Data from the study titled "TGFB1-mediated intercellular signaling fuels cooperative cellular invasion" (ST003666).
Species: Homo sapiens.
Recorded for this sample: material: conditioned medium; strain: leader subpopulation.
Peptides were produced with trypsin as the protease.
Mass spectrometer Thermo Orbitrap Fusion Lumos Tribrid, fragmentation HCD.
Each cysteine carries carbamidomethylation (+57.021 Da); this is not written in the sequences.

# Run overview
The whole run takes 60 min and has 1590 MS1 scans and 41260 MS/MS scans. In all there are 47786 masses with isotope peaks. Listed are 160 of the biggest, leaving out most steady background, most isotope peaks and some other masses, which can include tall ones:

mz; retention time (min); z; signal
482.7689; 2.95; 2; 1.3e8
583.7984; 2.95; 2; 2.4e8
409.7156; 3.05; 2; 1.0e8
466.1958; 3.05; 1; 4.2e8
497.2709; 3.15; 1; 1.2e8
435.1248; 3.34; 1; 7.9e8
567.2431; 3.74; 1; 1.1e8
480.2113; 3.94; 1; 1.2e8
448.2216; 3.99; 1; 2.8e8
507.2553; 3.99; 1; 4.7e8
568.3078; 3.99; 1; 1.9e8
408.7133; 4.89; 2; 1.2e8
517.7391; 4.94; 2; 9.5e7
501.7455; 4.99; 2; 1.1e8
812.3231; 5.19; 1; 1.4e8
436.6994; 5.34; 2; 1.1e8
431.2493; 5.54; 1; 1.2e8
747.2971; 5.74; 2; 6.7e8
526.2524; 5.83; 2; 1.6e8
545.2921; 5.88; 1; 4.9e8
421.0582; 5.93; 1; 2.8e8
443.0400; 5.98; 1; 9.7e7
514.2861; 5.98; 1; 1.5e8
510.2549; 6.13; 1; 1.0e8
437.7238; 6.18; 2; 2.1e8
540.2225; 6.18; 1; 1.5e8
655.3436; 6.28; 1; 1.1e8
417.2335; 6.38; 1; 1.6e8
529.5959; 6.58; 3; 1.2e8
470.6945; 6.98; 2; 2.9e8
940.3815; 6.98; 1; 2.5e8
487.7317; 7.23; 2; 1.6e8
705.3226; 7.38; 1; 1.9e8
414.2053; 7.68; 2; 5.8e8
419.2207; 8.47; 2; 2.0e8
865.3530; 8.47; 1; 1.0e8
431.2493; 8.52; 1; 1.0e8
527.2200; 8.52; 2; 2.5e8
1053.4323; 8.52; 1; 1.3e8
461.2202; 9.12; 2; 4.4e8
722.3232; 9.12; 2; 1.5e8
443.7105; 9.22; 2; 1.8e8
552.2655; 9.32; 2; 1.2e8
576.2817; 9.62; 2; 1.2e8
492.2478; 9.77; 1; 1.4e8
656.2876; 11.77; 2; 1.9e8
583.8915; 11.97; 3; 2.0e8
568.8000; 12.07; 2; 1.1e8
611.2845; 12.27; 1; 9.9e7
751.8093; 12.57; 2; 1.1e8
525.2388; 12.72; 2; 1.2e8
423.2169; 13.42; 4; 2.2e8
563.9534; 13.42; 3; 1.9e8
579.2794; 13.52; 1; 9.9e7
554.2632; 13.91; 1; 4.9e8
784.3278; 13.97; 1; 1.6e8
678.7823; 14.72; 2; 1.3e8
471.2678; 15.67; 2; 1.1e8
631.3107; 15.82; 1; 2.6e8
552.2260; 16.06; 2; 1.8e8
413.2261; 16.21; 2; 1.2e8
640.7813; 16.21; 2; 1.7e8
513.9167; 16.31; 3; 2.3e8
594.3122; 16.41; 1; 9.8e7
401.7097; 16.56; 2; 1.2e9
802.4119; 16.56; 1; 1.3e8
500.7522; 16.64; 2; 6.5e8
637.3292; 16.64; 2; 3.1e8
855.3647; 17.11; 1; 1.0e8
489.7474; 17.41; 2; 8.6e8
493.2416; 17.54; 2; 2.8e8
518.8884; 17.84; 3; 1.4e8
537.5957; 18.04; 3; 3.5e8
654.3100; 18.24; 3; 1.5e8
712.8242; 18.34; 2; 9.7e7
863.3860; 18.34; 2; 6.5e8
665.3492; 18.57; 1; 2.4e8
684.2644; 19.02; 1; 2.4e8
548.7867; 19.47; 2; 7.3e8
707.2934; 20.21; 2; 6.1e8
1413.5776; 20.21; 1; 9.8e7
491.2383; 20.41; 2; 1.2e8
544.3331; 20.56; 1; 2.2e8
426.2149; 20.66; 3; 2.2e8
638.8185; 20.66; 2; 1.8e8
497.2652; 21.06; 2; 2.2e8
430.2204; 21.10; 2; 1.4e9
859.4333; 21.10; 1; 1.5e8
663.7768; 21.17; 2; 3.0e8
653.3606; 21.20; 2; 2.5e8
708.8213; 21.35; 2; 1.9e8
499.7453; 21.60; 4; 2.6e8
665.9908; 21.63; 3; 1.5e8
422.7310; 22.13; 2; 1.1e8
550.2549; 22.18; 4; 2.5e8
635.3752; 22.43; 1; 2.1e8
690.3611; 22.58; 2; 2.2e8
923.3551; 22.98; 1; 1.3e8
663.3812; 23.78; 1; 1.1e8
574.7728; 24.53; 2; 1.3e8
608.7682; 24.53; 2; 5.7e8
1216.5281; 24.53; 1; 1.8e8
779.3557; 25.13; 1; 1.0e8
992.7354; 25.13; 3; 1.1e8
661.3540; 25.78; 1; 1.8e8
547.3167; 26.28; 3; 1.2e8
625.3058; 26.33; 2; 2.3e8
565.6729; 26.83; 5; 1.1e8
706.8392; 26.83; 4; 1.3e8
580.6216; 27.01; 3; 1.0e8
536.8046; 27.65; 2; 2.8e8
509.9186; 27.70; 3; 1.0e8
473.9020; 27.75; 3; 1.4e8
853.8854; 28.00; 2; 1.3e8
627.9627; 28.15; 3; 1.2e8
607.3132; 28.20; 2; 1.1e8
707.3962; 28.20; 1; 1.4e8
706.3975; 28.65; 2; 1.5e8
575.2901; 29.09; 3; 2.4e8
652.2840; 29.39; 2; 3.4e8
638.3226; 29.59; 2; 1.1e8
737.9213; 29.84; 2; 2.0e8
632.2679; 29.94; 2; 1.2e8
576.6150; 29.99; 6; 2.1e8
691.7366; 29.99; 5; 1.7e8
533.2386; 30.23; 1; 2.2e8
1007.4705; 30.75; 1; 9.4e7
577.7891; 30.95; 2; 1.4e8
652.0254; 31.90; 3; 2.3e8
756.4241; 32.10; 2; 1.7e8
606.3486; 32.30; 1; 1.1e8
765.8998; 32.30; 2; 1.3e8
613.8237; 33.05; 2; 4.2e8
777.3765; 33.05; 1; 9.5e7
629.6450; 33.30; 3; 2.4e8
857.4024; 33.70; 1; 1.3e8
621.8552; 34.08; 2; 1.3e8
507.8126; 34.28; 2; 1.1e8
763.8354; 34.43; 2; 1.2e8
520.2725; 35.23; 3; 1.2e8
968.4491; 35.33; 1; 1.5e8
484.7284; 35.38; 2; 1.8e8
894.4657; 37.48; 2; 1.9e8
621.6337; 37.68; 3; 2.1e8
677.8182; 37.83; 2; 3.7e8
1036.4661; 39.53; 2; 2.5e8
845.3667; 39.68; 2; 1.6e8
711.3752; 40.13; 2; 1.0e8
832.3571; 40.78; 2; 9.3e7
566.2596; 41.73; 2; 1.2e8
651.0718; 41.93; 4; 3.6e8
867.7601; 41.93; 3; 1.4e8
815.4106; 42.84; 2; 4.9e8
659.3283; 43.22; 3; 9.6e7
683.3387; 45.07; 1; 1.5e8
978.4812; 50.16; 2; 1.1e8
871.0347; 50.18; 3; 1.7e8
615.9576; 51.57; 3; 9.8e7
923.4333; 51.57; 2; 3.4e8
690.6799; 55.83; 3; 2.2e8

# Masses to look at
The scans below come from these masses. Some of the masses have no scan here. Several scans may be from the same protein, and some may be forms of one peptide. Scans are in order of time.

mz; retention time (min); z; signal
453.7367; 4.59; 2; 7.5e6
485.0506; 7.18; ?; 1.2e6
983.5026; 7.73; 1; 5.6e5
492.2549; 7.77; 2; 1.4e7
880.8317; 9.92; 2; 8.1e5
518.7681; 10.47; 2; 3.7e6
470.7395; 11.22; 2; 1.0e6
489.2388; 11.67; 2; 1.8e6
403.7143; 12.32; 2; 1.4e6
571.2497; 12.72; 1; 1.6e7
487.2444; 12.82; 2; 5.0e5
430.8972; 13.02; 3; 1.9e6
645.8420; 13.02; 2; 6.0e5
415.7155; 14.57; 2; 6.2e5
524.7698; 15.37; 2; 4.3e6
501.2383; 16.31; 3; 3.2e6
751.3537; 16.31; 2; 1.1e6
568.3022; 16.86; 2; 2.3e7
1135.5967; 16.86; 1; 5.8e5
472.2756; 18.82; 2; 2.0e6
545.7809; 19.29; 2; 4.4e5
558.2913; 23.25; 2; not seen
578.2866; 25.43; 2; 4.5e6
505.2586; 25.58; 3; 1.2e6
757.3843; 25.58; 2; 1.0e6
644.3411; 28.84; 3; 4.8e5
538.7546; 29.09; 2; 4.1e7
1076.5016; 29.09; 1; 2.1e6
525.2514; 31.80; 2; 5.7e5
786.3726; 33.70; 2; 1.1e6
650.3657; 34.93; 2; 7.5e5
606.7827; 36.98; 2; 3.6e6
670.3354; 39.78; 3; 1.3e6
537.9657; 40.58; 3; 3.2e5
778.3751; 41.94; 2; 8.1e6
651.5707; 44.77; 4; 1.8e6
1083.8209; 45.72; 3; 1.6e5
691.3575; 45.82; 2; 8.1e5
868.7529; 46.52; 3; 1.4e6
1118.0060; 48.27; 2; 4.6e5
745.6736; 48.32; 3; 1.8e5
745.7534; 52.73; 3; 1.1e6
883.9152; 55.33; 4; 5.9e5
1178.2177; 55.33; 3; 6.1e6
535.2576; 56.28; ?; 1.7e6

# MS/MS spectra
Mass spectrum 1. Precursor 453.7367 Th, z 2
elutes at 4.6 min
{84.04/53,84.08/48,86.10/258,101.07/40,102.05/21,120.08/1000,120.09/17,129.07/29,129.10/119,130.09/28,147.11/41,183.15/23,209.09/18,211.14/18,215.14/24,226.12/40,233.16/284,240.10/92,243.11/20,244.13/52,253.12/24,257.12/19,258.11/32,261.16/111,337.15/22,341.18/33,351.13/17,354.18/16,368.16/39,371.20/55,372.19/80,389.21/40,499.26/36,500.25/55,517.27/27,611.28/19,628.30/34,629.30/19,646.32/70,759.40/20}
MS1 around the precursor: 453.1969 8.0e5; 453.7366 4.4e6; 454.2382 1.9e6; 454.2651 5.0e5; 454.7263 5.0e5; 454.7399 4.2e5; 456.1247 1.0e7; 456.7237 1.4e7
Ions assigned:
imm E-H2O	84.04
imm K-NH3	84.08
imm L/I	86.10
imm Q	101.07
imm E	102.05
imm F	120.08
y1-H2O	129.10
y1-NH3	130.09
y1	147.11
a2	233.16
int EQ-H2O	240.10
int QN	243.11
y2-NH3	244.13
int QQ	257.12
int EQ	258.11
b2	261.16
y6-H2O 2+	371.20
b3-H2O	372.19
y3	389.21
y4-H2O	499.26
b4-H2O	500.25
y4	517.27
b5-H2O	628.30
b5-NH3	629.30
b5	646.32
y6	759.40
Candidates, best first: {"FLEQQNK": "fairly confident, 90%"}
Protein: Vimentin (VIM, P08670) (or a close relative)

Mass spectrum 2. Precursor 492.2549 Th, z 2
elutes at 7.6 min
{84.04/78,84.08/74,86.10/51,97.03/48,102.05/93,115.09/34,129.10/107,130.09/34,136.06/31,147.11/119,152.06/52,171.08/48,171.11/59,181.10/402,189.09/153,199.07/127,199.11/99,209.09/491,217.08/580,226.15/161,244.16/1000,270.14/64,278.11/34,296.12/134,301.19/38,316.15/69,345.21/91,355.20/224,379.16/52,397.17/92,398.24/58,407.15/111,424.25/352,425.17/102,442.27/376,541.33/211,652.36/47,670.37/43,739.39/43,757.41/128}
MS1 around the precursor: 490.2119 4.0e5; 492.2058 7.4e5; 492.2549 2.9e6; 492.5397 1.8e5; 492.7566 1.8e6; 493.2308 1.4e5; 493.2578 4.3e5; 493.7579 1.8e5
Ions assigned:
imm E-H2O	84.04
imm K-NH3	84.08
a1	102.05
y1-H2O	129.10
y1-NH3	130.09
y1	147.11
int SE-CO	189.09
int SE-H2O	199.07
a2	199.11
b2-H2O	209.09
int SE	217.08
y2-H2O	226.15
y2	244.16
b3-H2O	296.12
int SEV	316.15
y3	345.21
y4-H2O	424.25
b4-H2O	425.17
y4	442.27
y5	541.33
y6-H2O	652.36
y6	670.37
y7-H2O	739.39
y7	757.41
Candidates, best first: {"EPSEVPTPK": "confident, 99%"}
Protein: High mobility group protein HMG-I/HMG-Y (HMGA1, P17096)

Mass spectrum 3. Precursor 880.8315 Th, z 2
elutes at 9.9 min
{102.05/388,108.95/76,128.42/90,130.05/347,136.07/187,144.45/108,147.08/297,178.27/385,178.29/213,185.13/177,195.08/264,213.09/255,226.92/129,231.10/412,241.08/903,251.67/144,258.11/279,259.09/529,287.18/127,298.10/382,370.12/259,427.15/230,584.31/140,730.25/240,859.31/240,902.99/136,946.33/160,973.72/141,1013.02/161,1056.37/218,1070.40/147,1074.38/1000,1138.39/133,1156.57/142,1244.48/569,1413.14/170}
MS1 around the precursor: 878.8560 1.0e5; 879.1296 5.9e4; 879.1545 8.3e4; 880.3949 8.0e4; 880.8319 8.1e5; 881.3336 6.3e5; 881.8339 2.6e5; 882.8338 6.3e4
Ions assigned:
a1	102.05
y1-NH3	130.05
y1	147.08
a2	231.10
b2-H2O	241.08
int QE	258.11
b2	259.09
y2	298.10
b3-H2O	370.12
y3	427.15
y6	730.25
y7	859.31
y9-H2O	1056.37
y9	1074.38
y11	1244.48
Candidates, best first: {"EEEEGISQESSEEEQ and a sodium ion in place of a proton (+21.982 Da), position not fixed by the fragments": "fairly confident, 90%"}
Protein: High mobility group protein HMG-I/HMG-Y (HMGA1, P17096)

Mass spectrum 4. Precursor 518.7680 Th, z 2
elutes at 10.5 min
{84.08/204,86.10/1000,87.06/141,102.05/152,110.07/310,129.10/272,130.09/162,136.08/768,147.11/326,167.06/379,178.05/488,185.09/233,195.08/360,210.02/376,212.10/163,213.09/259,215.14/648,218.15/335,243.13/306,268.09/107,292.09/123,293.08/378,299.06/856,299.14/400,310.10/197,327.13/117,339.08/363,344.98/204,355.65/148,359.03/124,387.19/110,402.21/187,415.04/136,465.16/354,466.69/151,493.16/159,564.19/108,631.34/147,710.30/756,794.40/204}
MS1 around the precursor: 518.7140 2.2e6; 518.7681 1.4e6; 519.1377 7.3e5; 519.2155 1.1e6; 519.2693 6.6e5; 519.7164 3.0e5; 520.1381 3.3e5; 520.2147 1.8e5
Ions assigned:
imm K-NH3	84.08
imm L/I	86.10
imm N	87.06
imm E	102.05
y1-H2O	129.10
y1-NH3	130.09
imm Y	136.08
y1	147.11
a2	215.14
b2	243.13
y3-NH3	387.19
y5	631.34
y6	794.40
Candidates, best first: {"LEYLNQEK": "tentative, 55%", "something else": "tentative, 45%"}
Protein: Secretogranin-2 (SCG2, P13521), if the peptide is right

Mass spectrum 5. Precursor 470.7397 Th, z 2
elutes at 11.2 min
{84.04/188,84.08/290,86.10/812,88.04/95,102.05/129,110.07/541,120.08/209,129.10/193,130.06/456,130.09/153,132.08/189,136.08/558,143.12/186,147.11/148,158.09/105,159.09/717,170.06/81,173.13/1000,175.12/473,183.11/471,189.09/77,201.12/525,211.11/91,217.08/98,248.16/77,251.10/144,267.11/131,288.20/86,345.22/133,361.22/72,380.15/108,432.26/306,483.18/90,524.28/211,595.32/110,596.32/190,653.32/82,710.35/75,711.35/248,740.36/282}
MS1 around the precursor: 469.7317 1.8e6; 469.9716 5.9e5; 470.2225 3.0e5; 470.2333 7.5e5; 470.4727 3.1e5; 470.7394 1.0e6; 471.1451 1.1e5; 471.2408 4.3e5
Ions assigned:
imm E-H2O	84.04
imm L/I	86.10
imm E	102.05
imm Y	136.08
y1-NH3	158.09
a2	173.13
y1	175.12
b2-H2O	183.11
int SE-CO	189.09
b2	201.12
int SE	217.08
y3	361.22
int SEY	380.15
y4	524.28
y5	653.32
y6	740.36
Candidates, best first: {"SLSEYVSR": "confident, 99%"}
Protein: Heat shock protein HSP 90-beta (HSP90AB1, P08238)

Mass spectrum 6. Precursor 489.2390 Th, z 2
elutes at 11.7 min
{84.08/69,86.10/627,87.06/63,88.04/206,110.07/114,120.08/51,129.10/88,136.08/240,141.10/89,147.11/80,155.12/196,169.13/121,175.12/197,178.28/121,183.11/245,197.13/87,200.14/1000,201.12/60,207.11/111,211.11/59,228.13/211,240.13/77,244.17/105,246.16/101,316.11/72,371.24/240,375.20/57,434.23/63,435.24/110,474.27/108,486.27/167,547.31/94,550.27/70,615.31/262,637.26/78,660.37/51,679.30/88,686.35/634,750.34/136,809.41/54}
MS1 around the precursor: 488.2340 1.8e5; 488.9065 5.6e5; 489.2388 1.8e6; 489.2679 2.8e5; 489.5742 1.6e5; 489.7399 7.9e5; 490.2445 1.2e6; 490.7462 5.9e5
Ions assigned:
imm L/I	86.10
a1	87.06
imm D	88.04
y1	175.12
a2	200.14
b2-NH3	211.11
b2	228.13
int AED	316.11
y3-CH4SO	371.24
y3	435.24
y4-CH4SO	486.27
y4	550.27
y5-CH4SO	615.31
y5	679.30
y6-CH4SO	686.35
y6	750.34
Candidates, best first: {"NLAEDIM(ox)R": "confident, 99%"}
Protein: Vimentin (VIM, P08670)

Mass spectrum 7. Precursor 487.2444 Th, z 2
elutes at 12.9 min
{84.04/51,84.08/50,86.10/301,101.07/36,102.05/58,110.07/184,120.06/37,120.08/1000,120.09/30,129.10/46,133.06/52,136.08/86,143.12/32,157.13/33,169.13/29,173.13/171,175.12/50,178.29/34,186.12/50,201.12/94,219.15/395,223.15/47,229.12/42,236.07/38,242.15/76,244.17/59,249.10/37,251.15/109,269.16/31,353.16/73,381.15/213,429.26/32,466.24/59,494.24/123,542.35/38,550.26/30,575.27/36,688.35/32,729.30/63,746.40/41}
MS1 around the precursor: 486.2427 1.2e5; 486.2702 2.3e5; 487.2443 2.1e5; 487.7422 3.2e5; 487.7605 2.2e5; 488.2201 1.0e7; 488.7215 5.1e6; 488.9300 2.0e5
Ions assigned:
imm E-H2O	84.04
imm K-NH3	84.08
imm L/I	86.10
imm E	102.05
y1-H2O	129.10
y2	244.17
y5	575.27
y6	688.35
Candidates, best first: {"GDLLEDSPK": "leaning, 65%", "something else": "doubtful, 35%"}
Protein: Hepatoma-derived growth factor (HDGF, P51858), if the peptide is right

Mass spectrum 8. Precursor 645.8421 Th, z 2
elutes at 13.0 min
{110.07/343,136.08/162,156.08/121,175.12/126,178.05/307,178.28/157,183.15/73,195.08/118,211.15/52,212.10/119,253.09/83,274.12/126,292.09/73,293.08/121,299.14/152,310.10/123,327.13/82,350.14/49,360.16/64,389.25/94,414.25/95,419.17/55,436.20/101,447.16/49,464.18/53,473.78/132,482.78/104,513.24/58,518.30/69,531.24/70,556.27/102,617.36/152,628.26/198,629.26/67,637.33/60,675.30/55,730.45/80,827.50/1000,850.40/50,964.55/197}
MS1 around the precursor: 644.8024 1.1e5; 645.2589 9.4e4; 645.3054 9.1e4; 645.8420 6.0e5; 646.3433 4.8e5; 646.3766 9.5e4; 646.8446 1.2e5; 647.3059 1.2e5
Ions assigned:
imm H	110.07
y1	175.12
int PI-CO	183.15
b2-NH3	195.08
int PI	211.15
b2	212.10
int DH	253.09
a3	299.14
b3-NH3	310.10
b3	327.13
int PDH	350.14
y3	389.25
y7 2+	414.25
a4	436.20
b4-NH3	447.16
b4	464.18
y8-H2O 2+	473.78
y8 2+	482.78
y4	518.30
y5	617.36
precursor-NH3 2+	637.33
y6	730.45
y7	827.50
y8	964.55
Candidates, best first: {"NPDHPIVETLR": "confident, 99%"}
Protein: Heat shock protein HSP 90-beta (HSP90AB1, P08238)

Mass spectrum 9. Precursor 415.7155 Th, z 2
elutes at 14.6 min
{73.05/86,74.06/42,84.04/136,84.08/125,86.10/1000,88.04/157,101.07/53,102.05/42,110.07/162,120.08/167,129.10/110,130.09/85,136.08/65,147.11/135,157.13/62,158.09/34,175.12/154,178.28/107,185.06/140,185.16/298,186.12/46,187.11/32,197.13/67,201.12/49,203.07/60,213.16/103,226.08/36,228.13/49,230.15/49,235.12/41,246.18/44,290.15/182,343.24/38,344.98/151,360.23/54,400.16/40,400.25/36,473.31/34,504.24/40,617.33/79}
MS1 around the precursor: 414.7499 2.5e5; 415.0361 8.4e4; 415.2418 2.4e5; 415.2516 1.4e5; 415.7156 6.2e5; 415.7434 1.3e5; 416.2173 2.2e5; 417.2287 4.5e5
Ions assigned: nothing assigned
Candidates, best first: none found

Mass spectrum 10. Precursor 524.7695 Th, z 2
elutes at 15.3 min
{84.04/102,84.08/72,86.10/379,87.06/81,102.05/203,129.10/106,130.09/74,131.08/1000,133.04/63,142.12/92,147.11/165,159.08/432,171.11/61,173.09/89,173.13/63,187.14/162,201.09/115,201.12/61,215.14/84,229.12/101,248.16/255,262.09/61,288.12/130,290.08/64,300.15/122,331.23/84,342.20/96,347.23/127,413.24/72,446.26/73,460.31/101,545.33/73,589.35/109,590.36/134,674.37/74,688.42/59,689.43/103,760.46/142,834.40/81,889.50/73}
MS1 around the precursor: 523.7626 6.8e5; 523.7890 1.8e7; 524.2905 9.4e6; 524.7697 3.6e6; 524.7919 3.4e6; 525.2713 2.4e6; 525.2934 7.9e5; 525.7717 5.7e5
Ions assigned:
imm E-H2O	84.04
imm K-NH3	84.08
imm L/I	86.10
imm E	102.05
y1-H2O	129.10
y1-NH3	130.09
imm C(cam)	133.04
y1	147.11
a2	187.14
b2	215.14
int DAL	300.15
y3	331.23
y4	446.26
y5	545.33
y6	674.37
y7	834.40
Candidates, best first: {"LTCEVDALK": "confident, 99%"}
Protein: Vimentin (VIM, P08670)

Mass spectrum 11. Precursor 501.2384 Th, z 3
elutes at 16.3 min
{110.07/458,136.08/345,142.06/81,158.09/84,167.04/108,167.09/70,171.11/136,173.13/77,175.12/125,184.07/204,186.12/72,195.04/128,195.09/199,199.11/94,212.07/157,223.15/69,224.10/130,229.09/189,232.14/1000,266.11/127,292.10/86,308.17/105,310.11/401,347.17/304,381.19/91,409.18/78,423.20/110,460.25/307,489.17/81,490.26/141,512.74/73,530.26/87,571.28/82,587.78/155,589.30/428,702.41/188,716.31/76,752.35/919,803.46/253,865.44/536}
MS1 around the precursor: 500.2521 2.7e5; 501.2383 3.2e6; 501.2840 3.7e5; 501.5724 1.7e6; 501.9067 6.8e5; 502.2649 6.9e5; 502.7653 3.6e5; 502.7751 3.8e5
Ions assigned:
imm H	110.07
imm Y	136.08
y1-NH3	158.09
int GH-CO	167.09
y1	175.12
int GH	195.09
b2-NH3	212.07
b2	229.09
y2	232.14
int GHL	308.17
int DGH	310.11
y3	347.17
int VDGH	409.18
int DGHL	423.20
y4	460.25
y9 2+	530.26
y5-H2O	571.28
y10 2+	587.78
y6	752.35
y7	865.44
Candidates, best first: {"NNVDGHLYELDGR": "confident, 99%"}
Protein: Ubiquitin carboxyl-terminal hydrolase isozyme L1 (UCHL1, P09936)

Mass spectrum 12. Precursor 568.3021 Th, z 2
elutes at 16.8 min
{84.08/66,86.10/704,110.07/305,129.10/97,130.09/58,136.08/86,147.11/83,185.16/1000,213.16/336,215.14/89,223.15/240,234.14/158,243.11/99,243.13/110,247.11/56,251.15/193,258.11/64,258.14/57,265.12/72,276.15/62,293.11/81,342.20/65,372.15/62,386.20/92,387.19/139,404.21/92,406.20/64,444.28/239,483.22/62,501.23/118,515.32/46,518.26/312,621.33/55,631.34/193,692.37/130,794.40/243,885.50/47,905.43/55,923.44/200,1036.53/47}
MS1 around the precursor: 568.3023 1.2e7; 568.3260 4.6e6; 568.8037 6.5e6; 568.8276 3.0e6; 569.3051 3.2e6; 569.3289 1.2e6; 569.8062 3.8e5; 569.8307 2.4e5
Ions assigned:
imm K-NH3	84.08
imm L/I	86.10
y1-H2O	129.10
y1-NH3	130.09
imm Y	136.08
y1	147.11
a2	185.16
b2	213.16
int LE-CO	215.14
int NQ	243.11
int LE	243.13
int QE	258.11
y2-H2O	258.14
int EY-CO	265.12
y2	276.15
int EY	293.11
b3	342.20
int NQE	372.15
y3-H2O	386.20
y3-NH3	387.19
y3	404.21
int LEY	406.20
y4-NH3	501.23
y4	518.26
y5	631.34
y6	794.40
y7-H2O	905.43
y7	923.44
y8	1036.53
Candidates, best first: {"VLEYLNQEK": "confident, 99%"}
Protein: Secretogranin-2 (SCG2, P13521)

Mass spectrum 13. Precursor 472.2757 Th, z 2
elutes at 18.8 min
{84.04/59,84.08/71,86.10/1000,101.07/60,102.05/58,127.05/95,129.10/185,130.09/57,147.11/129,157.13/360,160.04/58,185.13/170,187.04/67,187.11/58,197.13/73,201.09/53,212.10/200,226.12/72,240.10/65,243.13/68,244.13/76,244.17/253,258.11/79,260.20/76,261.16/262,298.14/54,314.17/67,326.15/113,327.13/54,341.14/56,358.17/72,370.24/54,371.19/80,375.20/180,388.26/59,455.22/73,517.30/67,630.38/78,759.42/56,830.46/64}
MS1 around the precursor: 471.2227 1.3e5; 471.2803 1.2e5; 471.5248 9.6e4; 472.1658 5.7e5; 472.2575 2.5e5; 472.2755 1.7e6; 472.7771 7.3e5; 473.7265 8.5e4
Ions assigned:
imm E-H2O	84.04
imm K-NH3	84.08
imm L/I	86.10
imm Q	101.07
imm E	102.05
y1-H2O	129.10
y1-NH3	130.09
y1	147.11
a2	157.13
b2	185.13
int AE	201.09
int EQ-H2O	240.10
int EL	243.13
int EQ	258.11
y2	260.20
b3	314.17
y3-H2O	370.24
int LEQ	371.19
y3	388.26
y4	517.30
y5	630.38
y6	759.42
y7	830.46
Candidates, best first: {"LAELEQLK": "confident, 99%"}
Protein: Vimentin (VIM, P08670)

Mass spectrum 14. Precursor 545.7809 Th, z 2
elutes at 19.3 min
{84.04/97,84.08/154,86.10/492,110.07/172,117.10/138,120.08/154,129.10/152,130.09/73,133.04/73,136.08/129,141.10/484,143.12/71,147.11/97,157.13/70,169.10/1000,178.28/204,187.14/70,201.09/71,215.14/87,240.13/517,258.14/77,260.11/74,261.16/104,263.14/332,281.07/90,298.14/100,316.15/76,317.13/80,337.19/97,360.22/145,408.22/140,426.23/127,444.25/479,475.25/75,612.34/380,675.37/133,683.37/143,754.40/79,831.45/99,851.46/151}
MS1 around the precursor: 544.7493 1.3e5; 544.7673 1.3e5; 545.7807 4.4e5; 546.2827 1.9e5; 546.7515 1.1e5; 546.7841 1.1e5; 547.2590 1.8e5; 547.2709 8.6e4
Ions assigned:
imm K-NH3	84.08
imm L/I	86.10
y1-H2O	129.10
y1-NH3	130.09
imm C(cam)	133.04
y1	147.11
b2	260.11
y3	261.16
b3	317.13
y4	360.22
y5	475.25
y7	675.37
y9	831.45
Candidates, best first: {"VCGVSLDVGGK": "confident, 99%"}
Protein: Metalloproteinase inhibitor 2 (TIMP2, P16035)

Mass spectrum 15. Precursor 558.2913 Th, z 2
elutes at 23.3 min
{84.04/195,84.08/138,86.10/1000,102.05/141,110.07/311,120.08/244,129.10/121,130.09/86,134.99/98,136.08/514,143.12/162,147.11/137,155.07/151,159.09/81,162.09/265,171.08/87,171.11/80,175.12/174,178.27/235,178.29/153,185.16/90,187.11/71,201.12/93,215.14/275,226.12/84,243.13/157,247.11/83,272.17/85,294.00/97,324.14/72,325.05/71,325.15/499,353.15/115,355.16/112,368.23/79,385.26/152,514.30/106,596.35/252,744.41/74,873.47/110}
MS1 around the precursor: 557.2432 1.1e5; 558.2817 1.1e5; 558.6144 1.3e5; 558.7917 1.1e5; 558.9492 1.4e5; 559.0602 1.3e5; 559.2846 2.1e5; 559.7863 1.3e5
Ions assigned:
imm E-H2O	84.04
imm L/I	86.10
imm E	102.05
y1	175.12
a2	215.14
b2	243.13
y3-NH3	368.23
y3	385.26
y4	514.30
y5-NH3	596.35
y6	744.41
y7	873.47
Candidates, best first: {"IEEMVEPLR": "confident, 99%"}
Protein: UDP-glucuronic acid decarboxylase 1 (UXS1, Q8NBZ7)

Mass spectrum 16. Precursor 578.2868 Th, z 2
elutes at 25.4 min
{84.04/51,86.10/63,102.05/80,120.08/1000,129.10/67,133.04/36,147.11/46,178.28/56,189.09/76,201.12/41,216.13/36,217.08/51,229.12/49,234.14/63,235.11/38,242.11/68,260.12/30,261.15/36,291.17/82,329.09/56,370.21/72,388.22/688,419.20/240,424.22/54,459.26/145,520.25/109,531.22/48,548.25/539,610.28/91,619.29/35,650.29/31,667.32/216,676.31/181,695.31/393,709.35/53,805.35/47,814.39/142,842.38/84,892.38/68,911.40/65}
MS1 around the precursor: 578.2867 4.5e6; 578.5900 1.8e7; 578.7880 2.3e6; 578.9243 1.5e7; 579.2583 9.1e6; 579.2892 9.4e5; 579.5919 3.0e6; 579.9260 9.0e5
Ions assigned:
imm E-H2O	84.04
imm L/I	86.10
imm E	102.05
imm F	120.08
y1-H2O	129.10
y1	147.11
a2	201.12
b2	229.12
y2	261.15
y3	424.22
y5	610.28
y6	709.35
Candidates, best first: {"LDFAVGEYNK": "fairly confident, 85%", "something else": "doubtful, 15%"}
Protein: Cystatin-C (CST3, P01034)

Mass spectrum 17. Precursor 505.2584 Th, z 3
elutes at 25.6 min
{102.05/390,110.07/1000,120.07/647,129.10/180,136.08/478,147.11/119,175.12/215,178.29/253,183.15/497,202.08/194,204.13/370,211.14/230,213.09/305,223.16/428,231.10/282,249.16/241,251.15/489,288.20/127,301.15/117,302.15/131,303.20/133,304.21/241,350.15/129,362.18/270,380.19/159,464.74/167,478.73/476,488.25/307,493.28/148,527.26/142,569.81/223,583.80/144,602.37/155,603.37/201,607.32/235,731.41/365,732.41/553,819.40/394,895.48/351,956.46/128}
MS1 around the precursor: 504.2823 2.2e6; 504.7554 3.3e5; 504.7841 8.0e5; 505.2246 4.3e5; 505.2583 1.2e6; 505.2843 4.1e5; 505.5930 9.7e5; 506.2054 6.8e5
Ions assigned:
y1-H2O	102.05
imm H	110.07
y1	120.07
int PI-CO	183.15
int PI	211.14
int PD	213.09
a2	223.16
y2-H2O	231.10
b2	251.15
int PDH	350.15
b3-H2O	362.18
b3	380.19
b8 2+	478.73
b4	493.28
b9 2+	527.26
b10 2+	583.80
b5	607.32
b7	819.40
b8	956.46
Candidates, best first: {"HLEINPDHPIVET": "confident, 99%"}
Protein: Heat shock protein HSP 90-beta (HSP90AB1, P08238)

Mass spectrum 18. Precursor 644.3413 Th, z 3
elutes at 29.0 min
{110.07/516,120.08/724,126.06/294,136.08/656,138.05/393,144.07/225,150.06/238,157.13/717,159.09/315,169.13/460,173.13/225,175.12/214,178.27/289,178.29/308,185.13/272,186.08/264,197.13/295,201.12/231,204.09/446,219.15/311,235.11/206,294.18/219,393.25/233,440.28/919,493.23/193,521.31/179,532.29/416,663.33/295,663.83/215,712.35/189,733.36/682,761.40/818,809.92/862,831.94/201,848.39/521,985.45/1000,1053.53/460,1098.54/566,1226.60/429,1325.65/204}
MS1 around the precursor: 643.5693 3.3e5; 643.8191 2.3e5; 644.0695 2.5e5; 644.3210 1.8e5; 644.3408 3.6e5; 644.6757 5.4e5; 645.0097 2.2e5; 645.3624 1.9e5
Ions assigned:
imm H	110.07
imm Y	136.08
a2	157.13
int PV-CO	169.13
y1	175.12
b2	185.13
int PV	197.13
int PPV	294.18
int PPVV	393.25
y8 2+	493.23
int PPVVQ	521.31
y4	532.29
y11 2+	663.33
y6	733.36
y13 2+	761.40
y14 2+	809.92
y7	848.39
y8	985.45
y9	1098.54
y10	1226.60
y11	1325.65
Candidates, best first: {"ALQPPVVQLHDSNPYPR": "confident, 99%"}
Protein: Collagen alpha-1(XVIII) chain (COL18A1, P39060)

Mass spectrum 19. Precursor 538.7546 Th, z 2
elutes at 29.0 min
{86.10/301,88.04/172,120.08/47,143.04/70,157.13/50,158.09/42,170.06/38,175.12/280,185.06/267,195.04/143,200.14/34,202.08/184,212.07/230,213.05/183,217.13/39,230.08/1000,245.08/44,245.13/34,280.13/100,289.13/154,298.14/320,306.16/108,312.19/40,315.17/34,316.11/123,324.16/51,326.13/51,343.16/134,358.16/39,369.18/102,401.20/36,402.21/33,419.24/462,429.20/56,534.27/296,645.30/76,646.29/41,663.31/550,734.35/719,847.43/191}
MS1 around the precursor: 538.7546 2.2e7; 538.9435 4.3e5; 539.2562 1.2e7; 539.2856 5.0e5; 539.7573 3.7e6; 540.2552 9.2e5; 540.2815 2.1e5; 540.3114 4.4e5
Ions assigned:
imm L/I	86.10
a1	88.04
y1-NH3	158.09
y1	175.12
a2	202.08
b2-H2O	212.07
b2-NH3	213.05
int IM-CO	217.13
b2	230.08
int ED	245.08
int IM	245.13
y2-NH3	289.13
y2	306.16
a3	315.17
int AED	316.11
b3-NH3	326.13
b3	343.16
int EDI	358.16
y3-NH3	402.21
y3	419.24
int LAED	429.20
y4	534.27
y5-H2O	645.30
y5	663.31
y6	734.35
y7	847.43
Candidates, best first: {"DNLAEDIMR": "confident, 99%"}
Protein: Vimentin (VIM, P08670)

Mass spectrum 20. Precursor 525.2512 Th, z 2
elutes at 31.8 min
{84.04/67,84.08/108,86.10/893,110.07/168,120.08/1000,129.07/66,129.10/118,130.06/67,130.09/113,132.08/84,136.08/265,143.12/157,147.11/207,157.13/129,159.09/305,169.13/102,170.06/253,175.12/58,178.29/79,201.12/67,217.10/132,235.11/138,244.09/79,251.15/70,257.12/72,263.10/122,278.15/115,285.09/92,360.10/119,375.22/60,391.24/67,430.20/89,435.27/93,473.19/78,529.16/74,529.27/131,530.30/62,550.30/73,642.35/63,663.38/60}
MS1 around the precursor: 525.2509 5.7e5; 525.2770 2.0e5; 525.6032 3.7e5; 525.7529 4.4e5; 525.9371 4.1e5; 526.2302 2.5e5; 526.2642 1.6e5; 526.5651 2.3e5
Ions assigned:
imm E-H2O	84.04
imm K-NH3	84.08
imm L/I	86.10
y1-H2O	129.10
y1-NH3	130.09
y1	147.11
imm W	159.09
y2	278.15
int DED	360.10
y3	391.24
int DEDL	473.19
Candidates, best first: {"WDEDLLMK": "tentative, 50%", "something else": "tentative, 50%"}
Protein: Secretogranin-2 (SCG2, P13521), if the peptide is right

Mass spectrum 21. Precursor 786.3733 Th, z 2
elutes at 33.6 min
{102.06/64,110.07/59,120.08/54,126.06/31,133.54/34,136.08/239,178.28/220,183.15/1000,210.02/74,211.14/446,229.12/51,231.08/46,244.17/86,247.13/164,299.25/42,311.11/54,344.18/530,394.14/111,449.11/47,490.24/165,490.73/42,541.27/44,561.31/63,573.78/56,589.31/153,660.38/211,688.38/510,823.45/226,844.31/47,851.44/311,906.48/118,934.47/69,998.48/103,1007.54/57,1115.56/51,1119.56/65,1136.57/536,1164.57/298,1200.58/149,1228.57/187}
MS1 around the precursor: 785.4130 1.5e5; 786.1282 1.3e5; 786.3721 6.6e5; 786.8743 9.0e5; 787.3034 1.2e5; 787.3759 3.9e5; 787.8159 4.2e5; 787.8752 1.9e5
Ions assigned:
imm E	102.06
imm F	120.08
imm Y	136.08
y2-H2O	229.12
y2	247.13
y3	344.18
b4	490.24
a5	561.31
b5	589.31
a6	660.38
b6	688.38
a7	823.45
b7	851.44
b8-CH4SO	934.47
b8	998.48
b10-CH4SO	1164.57
a10	1200.58
b10	1228.57
Candidates, best first: {"RGFEVVYM(ox)TEPID": "confident, 99%"}
Protein: Heat shock protein HSP 90-beta (HSP90AB1, P08238)

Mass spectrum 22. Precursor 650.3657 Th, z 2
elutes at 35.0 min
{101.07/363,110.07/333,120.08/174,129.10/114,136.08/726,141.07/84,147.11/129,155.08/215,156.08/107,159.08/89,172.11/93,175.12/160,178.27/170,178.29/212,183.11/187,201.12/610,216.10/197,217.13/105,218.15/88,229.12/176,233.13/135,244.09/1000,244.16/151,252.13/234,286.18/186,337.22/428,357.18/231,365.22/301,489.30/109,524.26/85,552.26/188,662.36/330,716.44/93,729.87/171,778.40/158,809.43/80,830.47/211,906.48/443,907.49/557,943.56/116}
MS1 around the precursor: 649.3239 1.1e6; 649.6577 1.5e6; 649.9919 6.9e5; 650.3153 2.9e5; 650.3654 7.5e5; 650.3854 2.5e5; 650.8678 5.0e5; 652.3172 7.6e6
Ions assigned:
imm Q	101.07
a2	159.08
y1	175.12
a3	216.10
b3	244.09
b4	357.18
y7	830.47
y8	943.56
Candidates, best first: {"DAGILQLVESVR": "tentative, 55%", "something else": "tentative, 45%"}
Protein: Ribonuclease inhibitor (RNH1, P13489), if the peptide is right

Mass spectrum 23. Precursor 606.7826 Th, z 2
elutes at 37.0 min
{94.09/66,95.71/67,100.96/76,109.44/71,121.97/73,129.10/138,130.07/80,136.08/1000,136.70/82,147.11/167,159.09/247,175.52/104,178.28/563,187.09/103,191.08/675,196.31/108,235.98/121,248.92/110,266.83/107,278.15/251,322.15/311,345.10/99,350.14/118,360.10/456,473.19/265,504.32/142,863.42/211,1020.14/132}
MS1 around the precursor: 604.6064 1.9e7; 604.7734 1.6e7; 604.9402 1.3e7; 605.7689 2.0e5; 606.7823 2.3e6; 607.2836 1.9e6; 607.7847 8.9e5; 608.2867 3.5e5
Ions assigned:
y1-H2O	129.10
imm Y	136.08
y1	147.11
imm W	159.09
y2	278.15
a2	322.15
b2	350.14
int DED	360.10
int DEDL	473.19
y4	504.32
y7	863.42
Candidates, best first: {"YWDEDLLMK": "confident, 98%"}
Protein: Secretogranin-2 (SCG2, P13521)

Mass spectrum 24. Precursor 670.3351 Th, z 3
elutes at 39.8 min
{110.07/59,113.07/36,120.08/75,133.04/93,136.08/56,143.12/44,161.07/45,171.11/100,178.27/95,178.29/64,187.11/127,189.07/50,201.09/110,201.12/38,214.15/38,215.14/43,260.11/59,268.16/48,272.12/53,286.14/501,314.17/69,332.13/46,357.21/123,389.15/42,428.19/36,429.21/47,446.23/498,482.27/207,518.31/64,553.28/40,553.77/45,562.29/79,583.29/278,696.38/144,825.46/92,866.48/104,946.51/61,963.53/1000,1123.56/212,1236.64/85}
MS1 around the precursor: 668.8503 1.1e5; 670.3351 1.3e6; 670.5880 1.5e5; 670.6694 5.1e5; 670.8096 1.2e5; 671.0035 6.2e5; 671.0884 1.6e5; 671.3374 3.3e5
Ions assigned:
imm H	110.07
imm C(cam)	133.04
a2	143.12
int GM-CO	161.07
b2	171.11
int GM	189.07
int AE	201.09
int GMA	260.11
int PGL	268.16
int GDV	272.12
b3	286.14
int AEL	314.17
int MAE	332.13
int GMAE	389.15
int LCPG	428.19
y4-NH3	429.21
y4	446.23
y9 2+	482.27
int PGLLH	518.31
y10-H2O 2+	553.28
y10-NH3 2+	553.77
y10 2+	562.29
y5	583.29
y6	696.38
y8	866.48
y9-NH3	946.51
y9	963.53
y10	1123.56
y11	1236.64
Candidates, best first: {"LGDVGMAELCPGLLHPSSR": "confident, 99%"}
Protein: Ribonuclease inhibitor (RNH1, P13489)

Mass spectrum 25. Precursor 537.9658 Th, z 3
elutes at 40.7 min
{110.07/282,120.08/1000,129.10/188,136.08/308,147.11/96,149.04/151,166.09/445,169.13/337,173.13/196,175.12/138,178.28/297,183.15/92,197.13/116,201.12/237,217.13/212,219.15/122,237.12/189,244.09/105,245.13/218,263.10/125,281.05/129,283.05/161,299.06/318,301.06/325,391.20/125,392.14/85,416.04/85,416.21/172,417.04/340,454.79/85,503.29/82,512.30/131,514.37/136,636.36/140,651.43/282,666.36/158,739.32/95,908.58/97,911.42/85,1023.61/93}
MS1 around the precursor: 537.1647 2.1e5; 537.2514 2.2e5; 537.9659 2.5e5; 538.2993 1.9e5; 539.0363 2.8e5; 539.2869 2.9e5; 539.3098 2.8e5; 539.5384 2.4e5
Ions assigned:
imm H	110.07
imm F	120.08
y1	175.12
y8 2+	454.79
y9-H2O 2+	503.29
y9 2+	512.30
y4	514.37
y11 2+	636.36
y5	651.43
y8	908.58
y9	1023.61
Candidates, best first: {"SGPVFTDSGIHIILR": "fairly confident, 90%"}
Protein: Peptidyl-prolyl cis-trans isomerase NIMA-interacting 1 (PIN1, Q13526)

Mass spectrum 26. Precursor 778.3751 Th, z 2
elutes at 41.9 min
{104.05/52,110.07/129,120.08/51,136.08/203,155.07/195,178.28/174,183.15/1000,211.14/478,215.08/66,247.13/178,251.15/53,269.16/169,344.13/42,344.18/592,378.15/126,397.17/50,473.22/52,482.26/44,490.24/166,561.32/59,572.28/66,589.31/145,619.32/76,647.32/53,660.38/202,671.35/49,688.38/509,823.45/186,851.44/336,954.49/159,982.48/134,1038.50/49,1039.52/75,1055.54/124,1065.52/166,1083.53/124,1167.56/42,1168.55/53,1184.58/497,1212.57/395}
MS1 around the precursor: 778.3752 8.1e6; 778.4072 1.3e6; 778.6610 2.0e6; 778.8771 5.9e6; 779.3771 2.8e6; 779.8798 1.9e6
Relative to scan 21, the neutral mass is about 16.00 Da lighter. Shared peaks include scan 21's b4, b5, b6, b7, y2 and y3. Moved by the same mass: that scan's b8 to 982.48, b10 to 1212.57.
Ions assigned:
imm M	104.05
imm F	120.08
imm Y	136.08
int PI-CO	183.15
int PI	211.14
y2	247.13
y3	344.18
b4	490.24
a5	561.32
b5-NH3	572.28
b5	589.31
a6	660.38
b6-NH3	671.35
b6	688.38
a7	823.45
b7	851.44
a8	954.49
b8	982.48
b9-H2O	1065.52
b9	1083.53
a10	1184.58
b10	1212.57
Candidates, best first: {"RGFEVVYMTEPID": "confident, 99%"}
Protein: Heat shock protein HSP 90-beta (HSP90AB1, P08238)

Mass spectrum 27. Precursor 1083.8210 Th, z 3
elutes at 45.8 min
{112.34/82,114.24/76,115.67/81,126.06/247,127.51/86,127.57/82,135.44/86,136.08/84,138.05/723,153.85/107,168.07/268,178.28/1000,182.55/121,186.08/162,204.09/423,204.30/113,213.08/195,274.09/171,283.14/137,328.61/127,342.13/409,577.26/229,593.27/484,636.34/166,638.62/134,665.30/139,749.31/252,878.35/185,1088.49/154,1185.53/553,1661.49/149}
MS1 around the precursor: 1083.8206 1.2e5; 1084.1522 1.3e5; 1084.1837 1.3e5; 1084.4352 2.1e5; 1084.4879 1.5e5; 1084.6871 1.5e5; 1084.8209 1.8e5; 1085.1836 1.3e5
Ions assigned:
int PNA	283.14
int PDE	342.13
y5	577.26
y11 2+	593.27
y7	749.31
y8	878.35
y10	1088.49
y11	1185.53
Candidates, best first: {"GIDEDEVAAEEPNAAVPDEIPPLEGDEDASR": "tentative, 60%", "something else": "tentative, 40%"}
Protein: Heat shock protein HSP 90-beta (HSP90AB1, P08238), if the peptide is right

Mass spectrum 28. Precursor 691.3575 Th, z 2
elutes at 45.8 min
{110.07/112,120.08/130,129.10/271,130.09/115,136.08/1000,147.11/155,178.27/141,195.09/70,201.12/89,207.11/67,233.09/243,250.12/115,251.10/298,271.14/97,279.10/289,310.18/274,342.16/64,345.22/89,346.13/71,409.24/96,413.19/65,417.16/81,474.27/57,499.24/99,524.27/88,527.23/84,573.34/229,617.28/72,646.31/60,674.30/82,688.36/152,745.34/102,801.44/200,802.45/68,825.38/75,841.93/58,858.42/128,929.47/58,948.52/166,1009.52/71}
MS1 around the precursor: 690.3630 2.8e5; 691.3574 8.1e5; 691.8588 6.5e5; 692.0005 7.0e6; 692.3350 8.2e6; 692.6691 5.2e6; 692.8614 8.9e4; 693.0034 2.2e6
Ions assigned:
imm F	120.08
a2	129.10
imm Y	136.08
b3	271.14
y3	345.22
y4	474.27
y5	573.34
y6	688.36
y7	801.44
y8	948.52
Candidates, best first: {"GVNYFLDVELGR": "confident, 99%"}
Protein: Cystatin-C (CST3, P01034)

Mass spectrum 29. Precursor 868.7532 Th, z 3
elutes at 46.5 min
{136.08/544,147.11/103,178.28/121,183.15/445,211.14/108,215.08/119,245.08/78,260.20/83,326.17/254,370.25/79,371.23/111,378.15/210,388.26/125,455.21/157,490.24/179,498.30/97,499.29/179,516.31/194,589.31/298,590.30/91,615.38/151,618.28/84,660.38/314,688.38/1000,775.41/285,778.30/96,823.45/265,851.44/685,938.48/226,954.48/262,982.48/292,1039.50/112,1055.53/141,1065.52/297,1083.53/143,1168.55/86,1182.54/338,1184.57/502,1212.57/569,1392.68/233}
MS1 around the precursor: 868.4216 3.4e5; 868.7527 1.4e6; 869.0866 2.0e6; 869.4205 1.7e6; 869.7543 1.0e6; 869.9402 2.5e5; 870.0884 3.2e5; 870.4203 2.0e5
Compared with scan 26, this peptide measures about 1048.50 Da heavier. Shared peaks include that scan's b4, b5, b6, b7, b8, b9 and b10. Shifted by that mass: that scan's y3 to 1392.68 (y11 here).
Ions assigned:
imm Y	136.08
y1	147.11
int PI-CO	183.15
int PI	211.14
int DE	245.08
y2	260.20
int PID	326.17
y3-H2O	370.25
y3-NH3	371.23
y3	388.26
int EPID	455.21
b4	490.24
y4-H2O	498.30
y4-NH3	499.29
y4	516.31
b5	589.31
y5	615.38
int PIDEY	618.28
a6	660.38
b6	688.38
y6	775.41
int PIDEYC	778.30
a7	823.45
b7	851.44
y7	938.48
a8	954.48
b8	982.48
a9	1055.53
b9-H2O	1065.52
b9	1083.53
y9	1182.54
a10	1184.57
b10	1212.57
y11	1392.68
Candidates, best first: {"RGFEVVYMTEPIDEYCVQQLK": "confident, 99%"}
Protein: Heat shock protein HSP 90-beta (HSP90AB1, P08238)

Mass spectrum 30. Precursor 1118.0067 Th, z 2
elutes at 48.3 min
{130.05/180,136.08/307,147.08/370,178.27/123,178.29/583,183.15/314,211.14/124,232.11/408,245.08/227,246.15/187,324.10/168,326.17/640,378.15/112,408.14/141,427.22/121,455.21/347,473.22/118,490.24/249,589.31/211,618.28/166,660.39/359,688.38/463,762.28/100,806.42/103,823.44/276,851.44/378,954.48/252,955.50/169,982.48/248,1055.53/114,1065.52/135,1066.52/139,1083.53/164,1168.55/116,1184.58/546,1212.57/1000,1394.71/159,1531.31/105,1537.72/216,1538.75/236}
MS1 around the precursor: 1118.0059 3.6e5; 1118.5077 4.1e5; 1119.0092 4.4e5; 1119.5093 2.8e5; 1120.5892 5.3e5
Compared with scan 29, this peptide measures about 369.24 Da lighter. Recurring here: scan 29's b4, b5, b6, b7, b8, b9 and b10. Moved by the same mass: scan 29's y4 to 147.08 (y1 here), y5 to 246.15 (y2 here).
Ions assigned:
y1-NH3	130.05
imm Y	136.08
y1	147.08
int PI-CO	183.15
int PI	211.14
int DE	245.08
y2	246.15
int YC	324.10
int PID	326.17
int DEY	408.14
int EPID	455.21
b4-NH3	473.22
b4	490.24
b5	589.31
int PIDEY	618.28
a6	660.39
b6	688.38
a7	823.44
b7	851.44
a8	954.48
b8	982.48
a9	1055.53
b9-H2O	1065.52
b9-H2O isotope	1066.52
b9	1083.53
a10	1184.58
b10	1212.57
b13	1537.72
Candidates, best first: {"RGFEVVYMTEPIDEYCVQ": "confident, 99%"}
Protein: Heat shock protein HSP 90-beta (HSP90AB1, P08238)

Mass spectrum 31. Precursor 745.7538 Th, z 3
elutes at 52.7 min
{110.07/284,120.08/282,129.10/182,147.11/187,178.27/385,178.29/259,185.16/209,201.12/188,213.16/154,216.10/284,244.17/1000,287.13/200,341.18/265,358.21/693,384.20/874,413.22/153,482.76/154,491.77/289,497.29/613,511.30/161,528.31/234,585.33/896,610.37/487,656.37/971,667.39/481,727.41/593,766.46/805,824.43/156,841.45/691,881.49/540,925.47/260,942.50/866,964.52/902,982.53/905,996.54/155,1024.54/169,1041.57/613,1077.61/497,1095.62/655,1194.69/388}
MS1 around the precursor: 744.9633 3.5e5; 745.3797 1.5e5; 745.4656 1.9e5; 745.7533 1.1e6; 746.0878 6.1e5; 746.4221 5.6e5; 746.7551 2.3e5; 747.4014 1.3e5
Ions assigned:
imm H	110.07
imm F	120.08
y1-H2O	129.10
y1	147.11
int LV-CO	185.16
int VT	201.12
int LV	213.16
int TN	216.10
y2	244.17
int TNA	287.13
y3-NH3	341.18
y3	358.21
b3	384.20
b9-H2O 2+	482.76
b9 2+	491.77
b4	497.29
int FHLL	511.30
y5	528.31
y6	585.33
b5	610.37
y7	656.37
b6	667.39
y8	727.41
b7	766.46
y9	841.45
b8	881.49
y10-NH3	925.47
y10	942.50
b9-H2O	964.52
b9	982.53
b20 2+	996.54
y11-NH3	1024.54
y11	1041.57
b10-H2O	1077.61
b10	1095.62
b11	1194.69
Candidates, best first: {"VFHLLGVDTLVVTNAAGGLNPK": "confident, 99%"}
Protein: Purine nucleoside phosphorylase (PNP, P00491)

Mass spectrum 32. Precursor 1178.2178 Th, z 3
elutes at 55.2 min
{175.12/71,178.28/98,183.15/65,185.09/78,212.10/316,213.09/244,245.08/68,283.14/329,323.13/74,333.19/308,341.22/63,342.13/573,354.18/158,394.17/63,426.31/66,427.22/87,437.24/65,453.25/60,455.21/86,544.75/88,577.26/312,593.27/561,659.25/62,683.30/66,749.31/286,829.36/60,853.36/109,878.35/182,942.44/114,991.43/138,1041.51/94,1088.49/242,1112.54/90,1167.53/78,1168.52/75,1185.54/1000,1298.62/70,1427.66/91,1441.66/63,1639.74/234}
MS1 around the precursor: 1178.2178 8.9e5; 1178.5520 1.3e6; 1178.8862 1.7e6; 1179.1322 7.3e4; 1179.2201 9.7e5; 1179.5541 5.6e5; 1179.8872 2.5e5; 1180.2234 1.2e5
Ions assigned:
y1	175.12
int PD-CO	185.09
int PN	212.10
int PD	213.09
int DE	245.08
int PNA	283.14
y3	333.19
b4	341.22
int PDE	342.13
int PNAA	354.18
int EIPP	437.24
int PNAAV	453.25
int PDEI	455.21
y10 2+	544.75
y5	577.26
y11 2+	593.27
y7	749.31
y8	878.35
b9	942.44
y9	991.43
b10	1041.51
y10	1088.49
b11	1112.54
y11-H2O	1167.53
y11-NH3	1168.52
y11	1185.54
y12	1298.62
y13	1427.66
b14	1441.66
y15	1639.74
Candidates, best first: {"LGLGIDEDEVAAEEPNAAVPDEIPPLEGDEDASR": "fairly confident, 90%"}
Protein: Heat shock protein HSP 90-beta (HSP90AB1, P08238)

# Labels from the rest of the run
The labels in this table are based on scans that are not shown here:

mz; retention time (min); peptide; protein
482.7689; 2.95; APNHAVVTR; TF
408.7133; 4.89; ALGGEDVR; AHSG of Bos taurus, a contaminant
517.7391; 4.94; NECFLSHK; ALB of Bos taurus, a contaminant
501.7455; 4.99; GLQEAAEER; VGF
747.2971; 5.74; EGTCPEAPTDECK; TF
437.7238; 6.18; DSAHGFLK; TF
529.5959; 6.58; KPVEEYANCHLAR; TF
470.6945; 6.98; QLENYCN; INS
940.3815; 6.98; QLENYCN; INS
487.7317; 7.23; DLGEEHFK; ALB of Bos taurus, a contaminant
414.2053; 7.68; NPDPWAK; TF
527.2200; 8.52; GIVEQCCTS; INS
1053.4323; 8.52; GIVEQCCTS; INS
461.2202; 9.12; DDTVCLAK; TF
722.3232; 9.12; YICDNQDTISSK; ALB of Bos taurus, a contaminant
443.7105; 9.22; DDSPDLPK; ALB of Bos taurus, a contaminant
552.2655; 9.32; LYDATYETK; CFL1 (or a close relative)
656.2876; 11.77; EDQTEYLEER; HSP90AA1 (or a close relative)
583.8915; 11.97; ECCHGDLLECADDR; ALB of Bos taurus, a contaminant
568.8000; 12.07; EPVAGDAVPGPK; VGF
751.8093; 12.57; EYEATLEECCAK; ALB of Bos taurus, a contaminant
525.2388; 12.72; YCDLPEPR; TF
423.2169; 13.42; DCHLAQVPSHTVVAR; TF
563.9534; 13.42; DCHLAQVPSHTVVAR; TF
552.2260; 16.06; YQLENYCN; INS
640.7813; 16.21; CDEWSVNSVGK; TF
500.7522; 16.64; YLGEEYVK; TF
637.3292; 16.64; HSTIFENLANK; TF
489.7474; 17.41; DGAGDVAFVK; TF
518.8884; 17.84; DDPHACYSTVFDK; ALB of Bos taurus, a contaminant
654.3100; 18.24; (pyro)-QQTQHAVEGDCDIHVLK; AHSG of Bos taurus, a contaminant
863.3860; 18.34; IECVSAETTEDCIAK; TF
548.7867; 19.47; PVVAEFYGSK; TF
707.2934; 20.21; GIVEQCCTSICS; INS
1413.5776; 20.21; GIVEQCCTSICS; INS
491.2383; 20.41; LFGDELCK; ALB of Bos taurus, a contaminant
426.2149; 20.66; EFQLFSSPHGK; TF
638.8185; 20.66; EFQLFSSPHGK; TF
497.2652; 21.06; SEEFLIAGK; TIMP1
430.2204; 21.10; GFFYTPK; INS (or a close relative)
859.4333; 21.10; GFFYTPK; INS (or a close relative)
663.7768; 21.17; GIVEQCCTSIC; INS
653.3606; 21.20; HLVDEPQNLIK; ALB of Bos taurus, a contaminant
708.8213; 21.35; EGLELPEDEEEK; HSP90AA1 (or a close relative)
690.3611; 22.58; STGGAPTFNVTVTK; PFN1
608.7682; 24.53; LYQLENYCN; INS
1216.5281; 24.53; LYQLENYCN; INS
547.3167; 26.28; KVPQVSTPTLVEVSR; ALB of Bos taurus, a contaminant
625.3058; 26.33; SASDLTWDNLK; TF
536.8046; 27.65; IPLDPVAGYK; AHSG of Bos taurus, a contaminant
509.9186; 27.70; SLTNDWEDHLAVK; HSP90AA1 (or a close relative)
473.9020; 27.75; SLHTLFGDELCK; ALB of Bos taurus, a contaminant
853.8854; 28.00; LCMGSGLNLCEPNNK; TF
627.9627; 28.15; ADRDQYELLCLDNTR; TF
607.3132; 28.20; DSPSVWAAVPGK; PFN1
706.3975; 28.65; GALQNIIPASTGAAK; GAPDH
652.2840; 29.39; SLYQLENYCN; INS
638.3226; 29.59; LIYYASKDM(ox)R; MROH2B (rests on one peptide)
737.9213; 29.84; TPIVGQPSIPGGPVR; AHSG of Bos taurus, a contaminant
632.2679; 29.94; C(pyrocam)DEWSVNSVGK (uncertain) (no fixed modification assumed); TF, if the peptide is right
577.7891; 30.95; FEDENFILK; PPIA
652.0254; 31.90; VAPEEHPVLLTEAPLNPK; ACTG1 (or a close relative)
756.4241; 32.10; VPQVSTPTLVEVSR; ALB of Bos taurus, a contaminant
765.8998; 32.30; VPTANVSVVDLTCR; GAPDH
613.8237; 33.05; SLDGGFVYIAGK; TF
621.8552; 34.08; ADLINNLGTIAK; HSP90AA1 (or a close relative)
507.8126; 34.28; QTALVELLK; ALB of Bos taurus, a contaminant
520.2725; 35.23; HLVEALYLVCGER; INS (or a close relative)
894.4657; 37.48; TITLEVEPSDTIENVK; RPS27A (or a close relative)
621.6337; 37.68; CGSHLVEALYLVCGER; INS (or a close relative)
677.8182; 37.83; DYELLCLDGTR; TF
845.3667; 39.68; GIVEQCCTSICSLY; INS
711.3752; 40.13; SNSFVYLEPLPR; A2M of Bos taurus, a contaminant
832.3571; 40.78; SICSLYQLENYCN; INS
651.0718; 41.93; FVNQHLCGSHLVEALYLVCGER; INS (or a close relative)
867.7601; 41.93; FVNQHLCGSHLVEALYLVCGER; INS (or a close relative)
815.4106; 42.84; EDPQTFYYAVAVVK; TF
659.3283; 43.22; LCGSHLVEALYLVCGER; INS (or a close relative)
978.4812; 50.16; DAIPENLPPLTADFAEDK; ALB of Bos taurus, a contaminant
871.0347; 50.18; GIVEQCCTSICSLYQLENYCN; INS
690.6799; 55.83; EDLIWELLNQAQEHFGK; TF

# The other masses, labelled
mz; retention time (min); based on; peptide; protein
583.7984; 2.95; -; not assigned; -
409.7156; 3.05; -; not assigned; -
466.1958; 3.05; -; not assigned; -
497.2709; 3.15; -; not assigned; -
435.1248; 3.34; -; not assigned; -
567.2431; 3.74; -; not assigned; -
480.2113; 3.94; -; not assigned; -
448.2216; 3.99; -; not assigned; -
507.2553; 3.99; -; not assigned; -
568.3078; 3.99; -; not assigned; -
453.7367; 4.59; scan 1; FLEQQNK; VIM (or a close relative)
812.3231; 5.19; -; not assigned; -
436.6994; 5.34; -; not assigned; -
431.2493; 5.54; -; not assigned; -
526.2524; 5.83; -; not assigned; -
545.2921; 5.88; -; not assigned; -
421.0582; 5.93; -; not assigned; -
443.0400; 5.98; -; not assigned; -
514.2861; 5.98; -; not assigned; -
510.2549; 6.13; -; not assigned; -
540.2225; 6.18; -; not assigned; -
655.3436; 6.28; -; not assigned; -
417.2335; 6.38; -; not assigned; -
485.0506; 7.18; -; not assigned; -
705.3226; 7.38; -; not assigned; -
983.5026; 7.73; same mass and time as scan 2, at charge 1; EPSEVPTPK; HMGA1
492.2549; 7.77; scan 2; EPSEVPTPK; HMGA1
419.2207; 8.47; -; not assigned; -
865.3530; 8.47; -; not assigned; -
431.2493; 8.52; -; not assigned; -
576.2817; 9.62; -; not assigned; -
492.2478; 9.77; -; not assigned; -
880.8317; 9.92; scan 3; EEEEGISQESSEEEQ and a sodium ion in place of a proton (+21.982 Da), position not fixed by the fragments; HMGA1
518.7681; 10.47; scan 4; LEYLNQEK (uncertain); SCG2, if the peptide is right
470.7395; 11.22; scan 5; SLSEYVSR; HSP90AB1
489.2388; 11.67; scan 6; NLAEDIM(ox)R; VIM
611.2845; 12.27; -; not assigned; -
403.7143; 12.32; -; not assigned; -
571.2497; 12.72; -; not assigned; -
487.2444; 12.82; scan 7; GDLLEDSPK (uncertain); HDGF, if the peptide is right
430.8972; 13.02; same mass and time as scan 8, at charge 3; NPDHPIVETLR; HSP90AB1
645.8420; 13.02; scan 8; NPDHPIVETLR; HSP90AB1
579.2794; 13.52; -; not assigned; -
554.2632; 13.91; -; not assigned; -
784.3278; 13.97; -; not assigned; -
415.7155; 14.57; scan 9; not assigned; -
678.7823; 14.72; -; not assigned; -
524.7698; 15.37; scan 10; LTCEVDALK; VIM
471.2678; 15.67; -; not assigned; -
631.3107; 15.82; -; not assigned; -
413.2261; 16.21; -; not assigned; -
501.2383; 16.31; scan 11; NNVDGHLYELDGR; UCHL1
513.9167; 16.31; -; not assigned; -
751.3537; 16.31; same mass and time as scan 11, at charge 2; NNVDGHLYELDGR; UCHL1
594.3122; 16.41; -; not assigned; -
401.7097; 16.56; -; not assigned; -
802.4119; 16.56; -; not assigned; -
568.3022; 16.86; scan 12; VLEYLNQEK; SCG2
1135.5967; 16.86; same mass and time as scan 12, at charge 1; VLEYLNQEK; SCG2
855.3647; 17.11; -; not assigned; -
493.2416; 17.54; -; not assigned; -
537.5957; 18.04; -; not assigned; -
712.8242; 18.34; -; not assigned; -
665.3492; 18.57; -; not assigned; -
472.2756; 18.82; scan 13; LAELEQLK; VIM
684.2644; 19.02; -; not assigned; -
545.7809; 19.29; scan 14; VCGVSLDVGGK; TIMP2
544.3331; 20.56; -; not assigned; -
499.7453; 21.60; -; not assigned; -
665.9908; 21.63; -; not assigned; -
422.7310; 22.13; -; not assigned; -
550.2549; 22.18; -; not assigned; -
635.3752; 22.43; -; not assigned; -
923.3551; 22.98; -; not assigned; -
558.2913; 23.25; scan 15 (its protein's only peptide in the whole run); IEEMVEPLR; UXS1 (rests on one peptide)
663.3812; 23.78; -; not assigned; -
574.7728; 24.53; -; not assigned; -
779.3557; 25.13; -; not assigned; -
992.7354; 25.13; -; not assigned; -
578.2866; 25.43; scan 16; LDFAVGEYNK; CST3
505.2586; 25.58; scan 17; HLEINPDHPIVET; HSP90AB1
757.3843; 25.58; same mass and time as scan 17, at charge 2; HLEINPDHPIVET; HSP90AB1
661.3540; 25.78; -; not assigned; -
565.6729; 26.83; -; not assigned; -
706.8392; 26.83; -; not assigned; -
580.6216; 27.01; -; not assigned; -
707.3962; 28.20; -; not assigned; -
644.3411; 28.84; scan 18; ALQPPVVQLHDSNPYPR; COL18A1
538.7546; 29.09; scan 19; DNLAEDIMR; VIM
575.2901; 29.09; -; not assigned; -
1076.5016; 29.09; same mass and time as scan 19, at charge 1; DNLAEDIMR; VIM
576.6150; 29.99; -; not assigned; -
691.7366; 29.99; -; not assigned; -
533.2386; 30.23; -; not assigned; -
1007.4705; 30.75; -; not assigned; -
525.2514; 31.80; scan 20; WDEDLLMK (only a guess); SCG2, if the peptide is right
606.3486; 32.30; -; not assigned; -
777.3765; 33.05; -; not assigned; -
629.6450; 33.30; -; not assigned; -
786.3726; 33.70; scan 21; RGFEVVYM(ox)TEPID; HSP90AB1
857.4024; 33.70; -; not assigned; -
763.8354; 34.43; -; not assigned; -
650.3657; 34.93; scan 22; DAGILQLVESVR (uncertain); RNH1, if the peptide is right
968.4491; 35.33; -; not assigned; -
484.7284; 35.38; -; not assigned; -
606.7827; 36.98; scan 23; YWDEDLLMK; SCG2
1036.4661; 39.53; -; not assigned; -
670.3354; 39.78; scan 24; LGDVGMAELCPGLLHPSSR; RNH1
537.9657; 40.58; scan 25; SGPVFTDSGIHIILR; PIN1
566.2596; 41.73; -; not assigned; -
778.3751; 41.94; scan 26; RGFEVVYMTEPID; HSP90AB1
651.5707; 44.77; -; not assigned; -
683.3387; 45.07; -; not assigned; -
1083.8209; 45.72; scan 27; GIDEDEVAAEEPNAAVPDEIPPLEGDEDASR (uncertain); HSP90AB1, if the peptide is right
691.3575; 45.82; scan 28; GVNYFLDVELGR; CST3
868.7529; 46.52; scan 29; RGFEVVYMTEPIDEYCVQQLK; HSP90AB1
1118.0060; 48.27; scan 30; RGFEVVYMTEPIDEYCVQ; HSP90AB1
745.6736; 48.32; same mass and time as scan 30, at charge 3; RGFEVVYMTEPIDEYCVQ; HSP90AB1
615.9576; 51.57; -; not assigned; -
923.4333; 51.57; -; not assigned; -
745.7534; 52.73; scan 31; VFHLLGVDTLVVTNAAGGLNPK; PNP
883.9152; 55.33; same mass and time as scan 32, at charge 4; LGLGIDEDEVAAEEPNAAVPDEIPPLEGDEDASR; HSP90AB1
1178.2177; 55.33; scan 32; LGLGIDEDEVAAEEPNAAVPDEIPPLEGDEDASR; HSP90AB1
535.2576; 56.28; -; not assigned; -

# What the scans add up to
- Scans 1, 6, 10, 13 and 19: 5 peptides of Vimentin (VIM, P08670). These scans cover residues 123-129, 132-139, 176-184 and 326-334 of its 466 residues. 1 of the peptides could also come from a close relative.
- Scans 2 and 3: 2 peptides of High mobility group protein HMG-I/HMG-Y (HMGA1, P17096). These scans cover residues 47-55 and 93-107 of its 107 residues.
- Scans 5, 8, 17, 21, 26, 29, 30 and 32: 7 peptides of Heat shock protein HSP 90-beta (HSP90AB1, P08238). These scans cover residues 468-475, 506-526, 625-639 and 686-719 of its 724 residues. Scan 27 may belong here too.
- Scans 12 and 23: 2 peptides of Secretogranin-2 (SCG2, P13521). These scans cover residues 584-601 of its 617 residues. Scans 4 and 20 may belong here too.
- Scans 16 and 28: 2 peptides of Cystatin-C (CST3, P01034). These scans cover residues 53-62 and 85-96 of its 146 residues.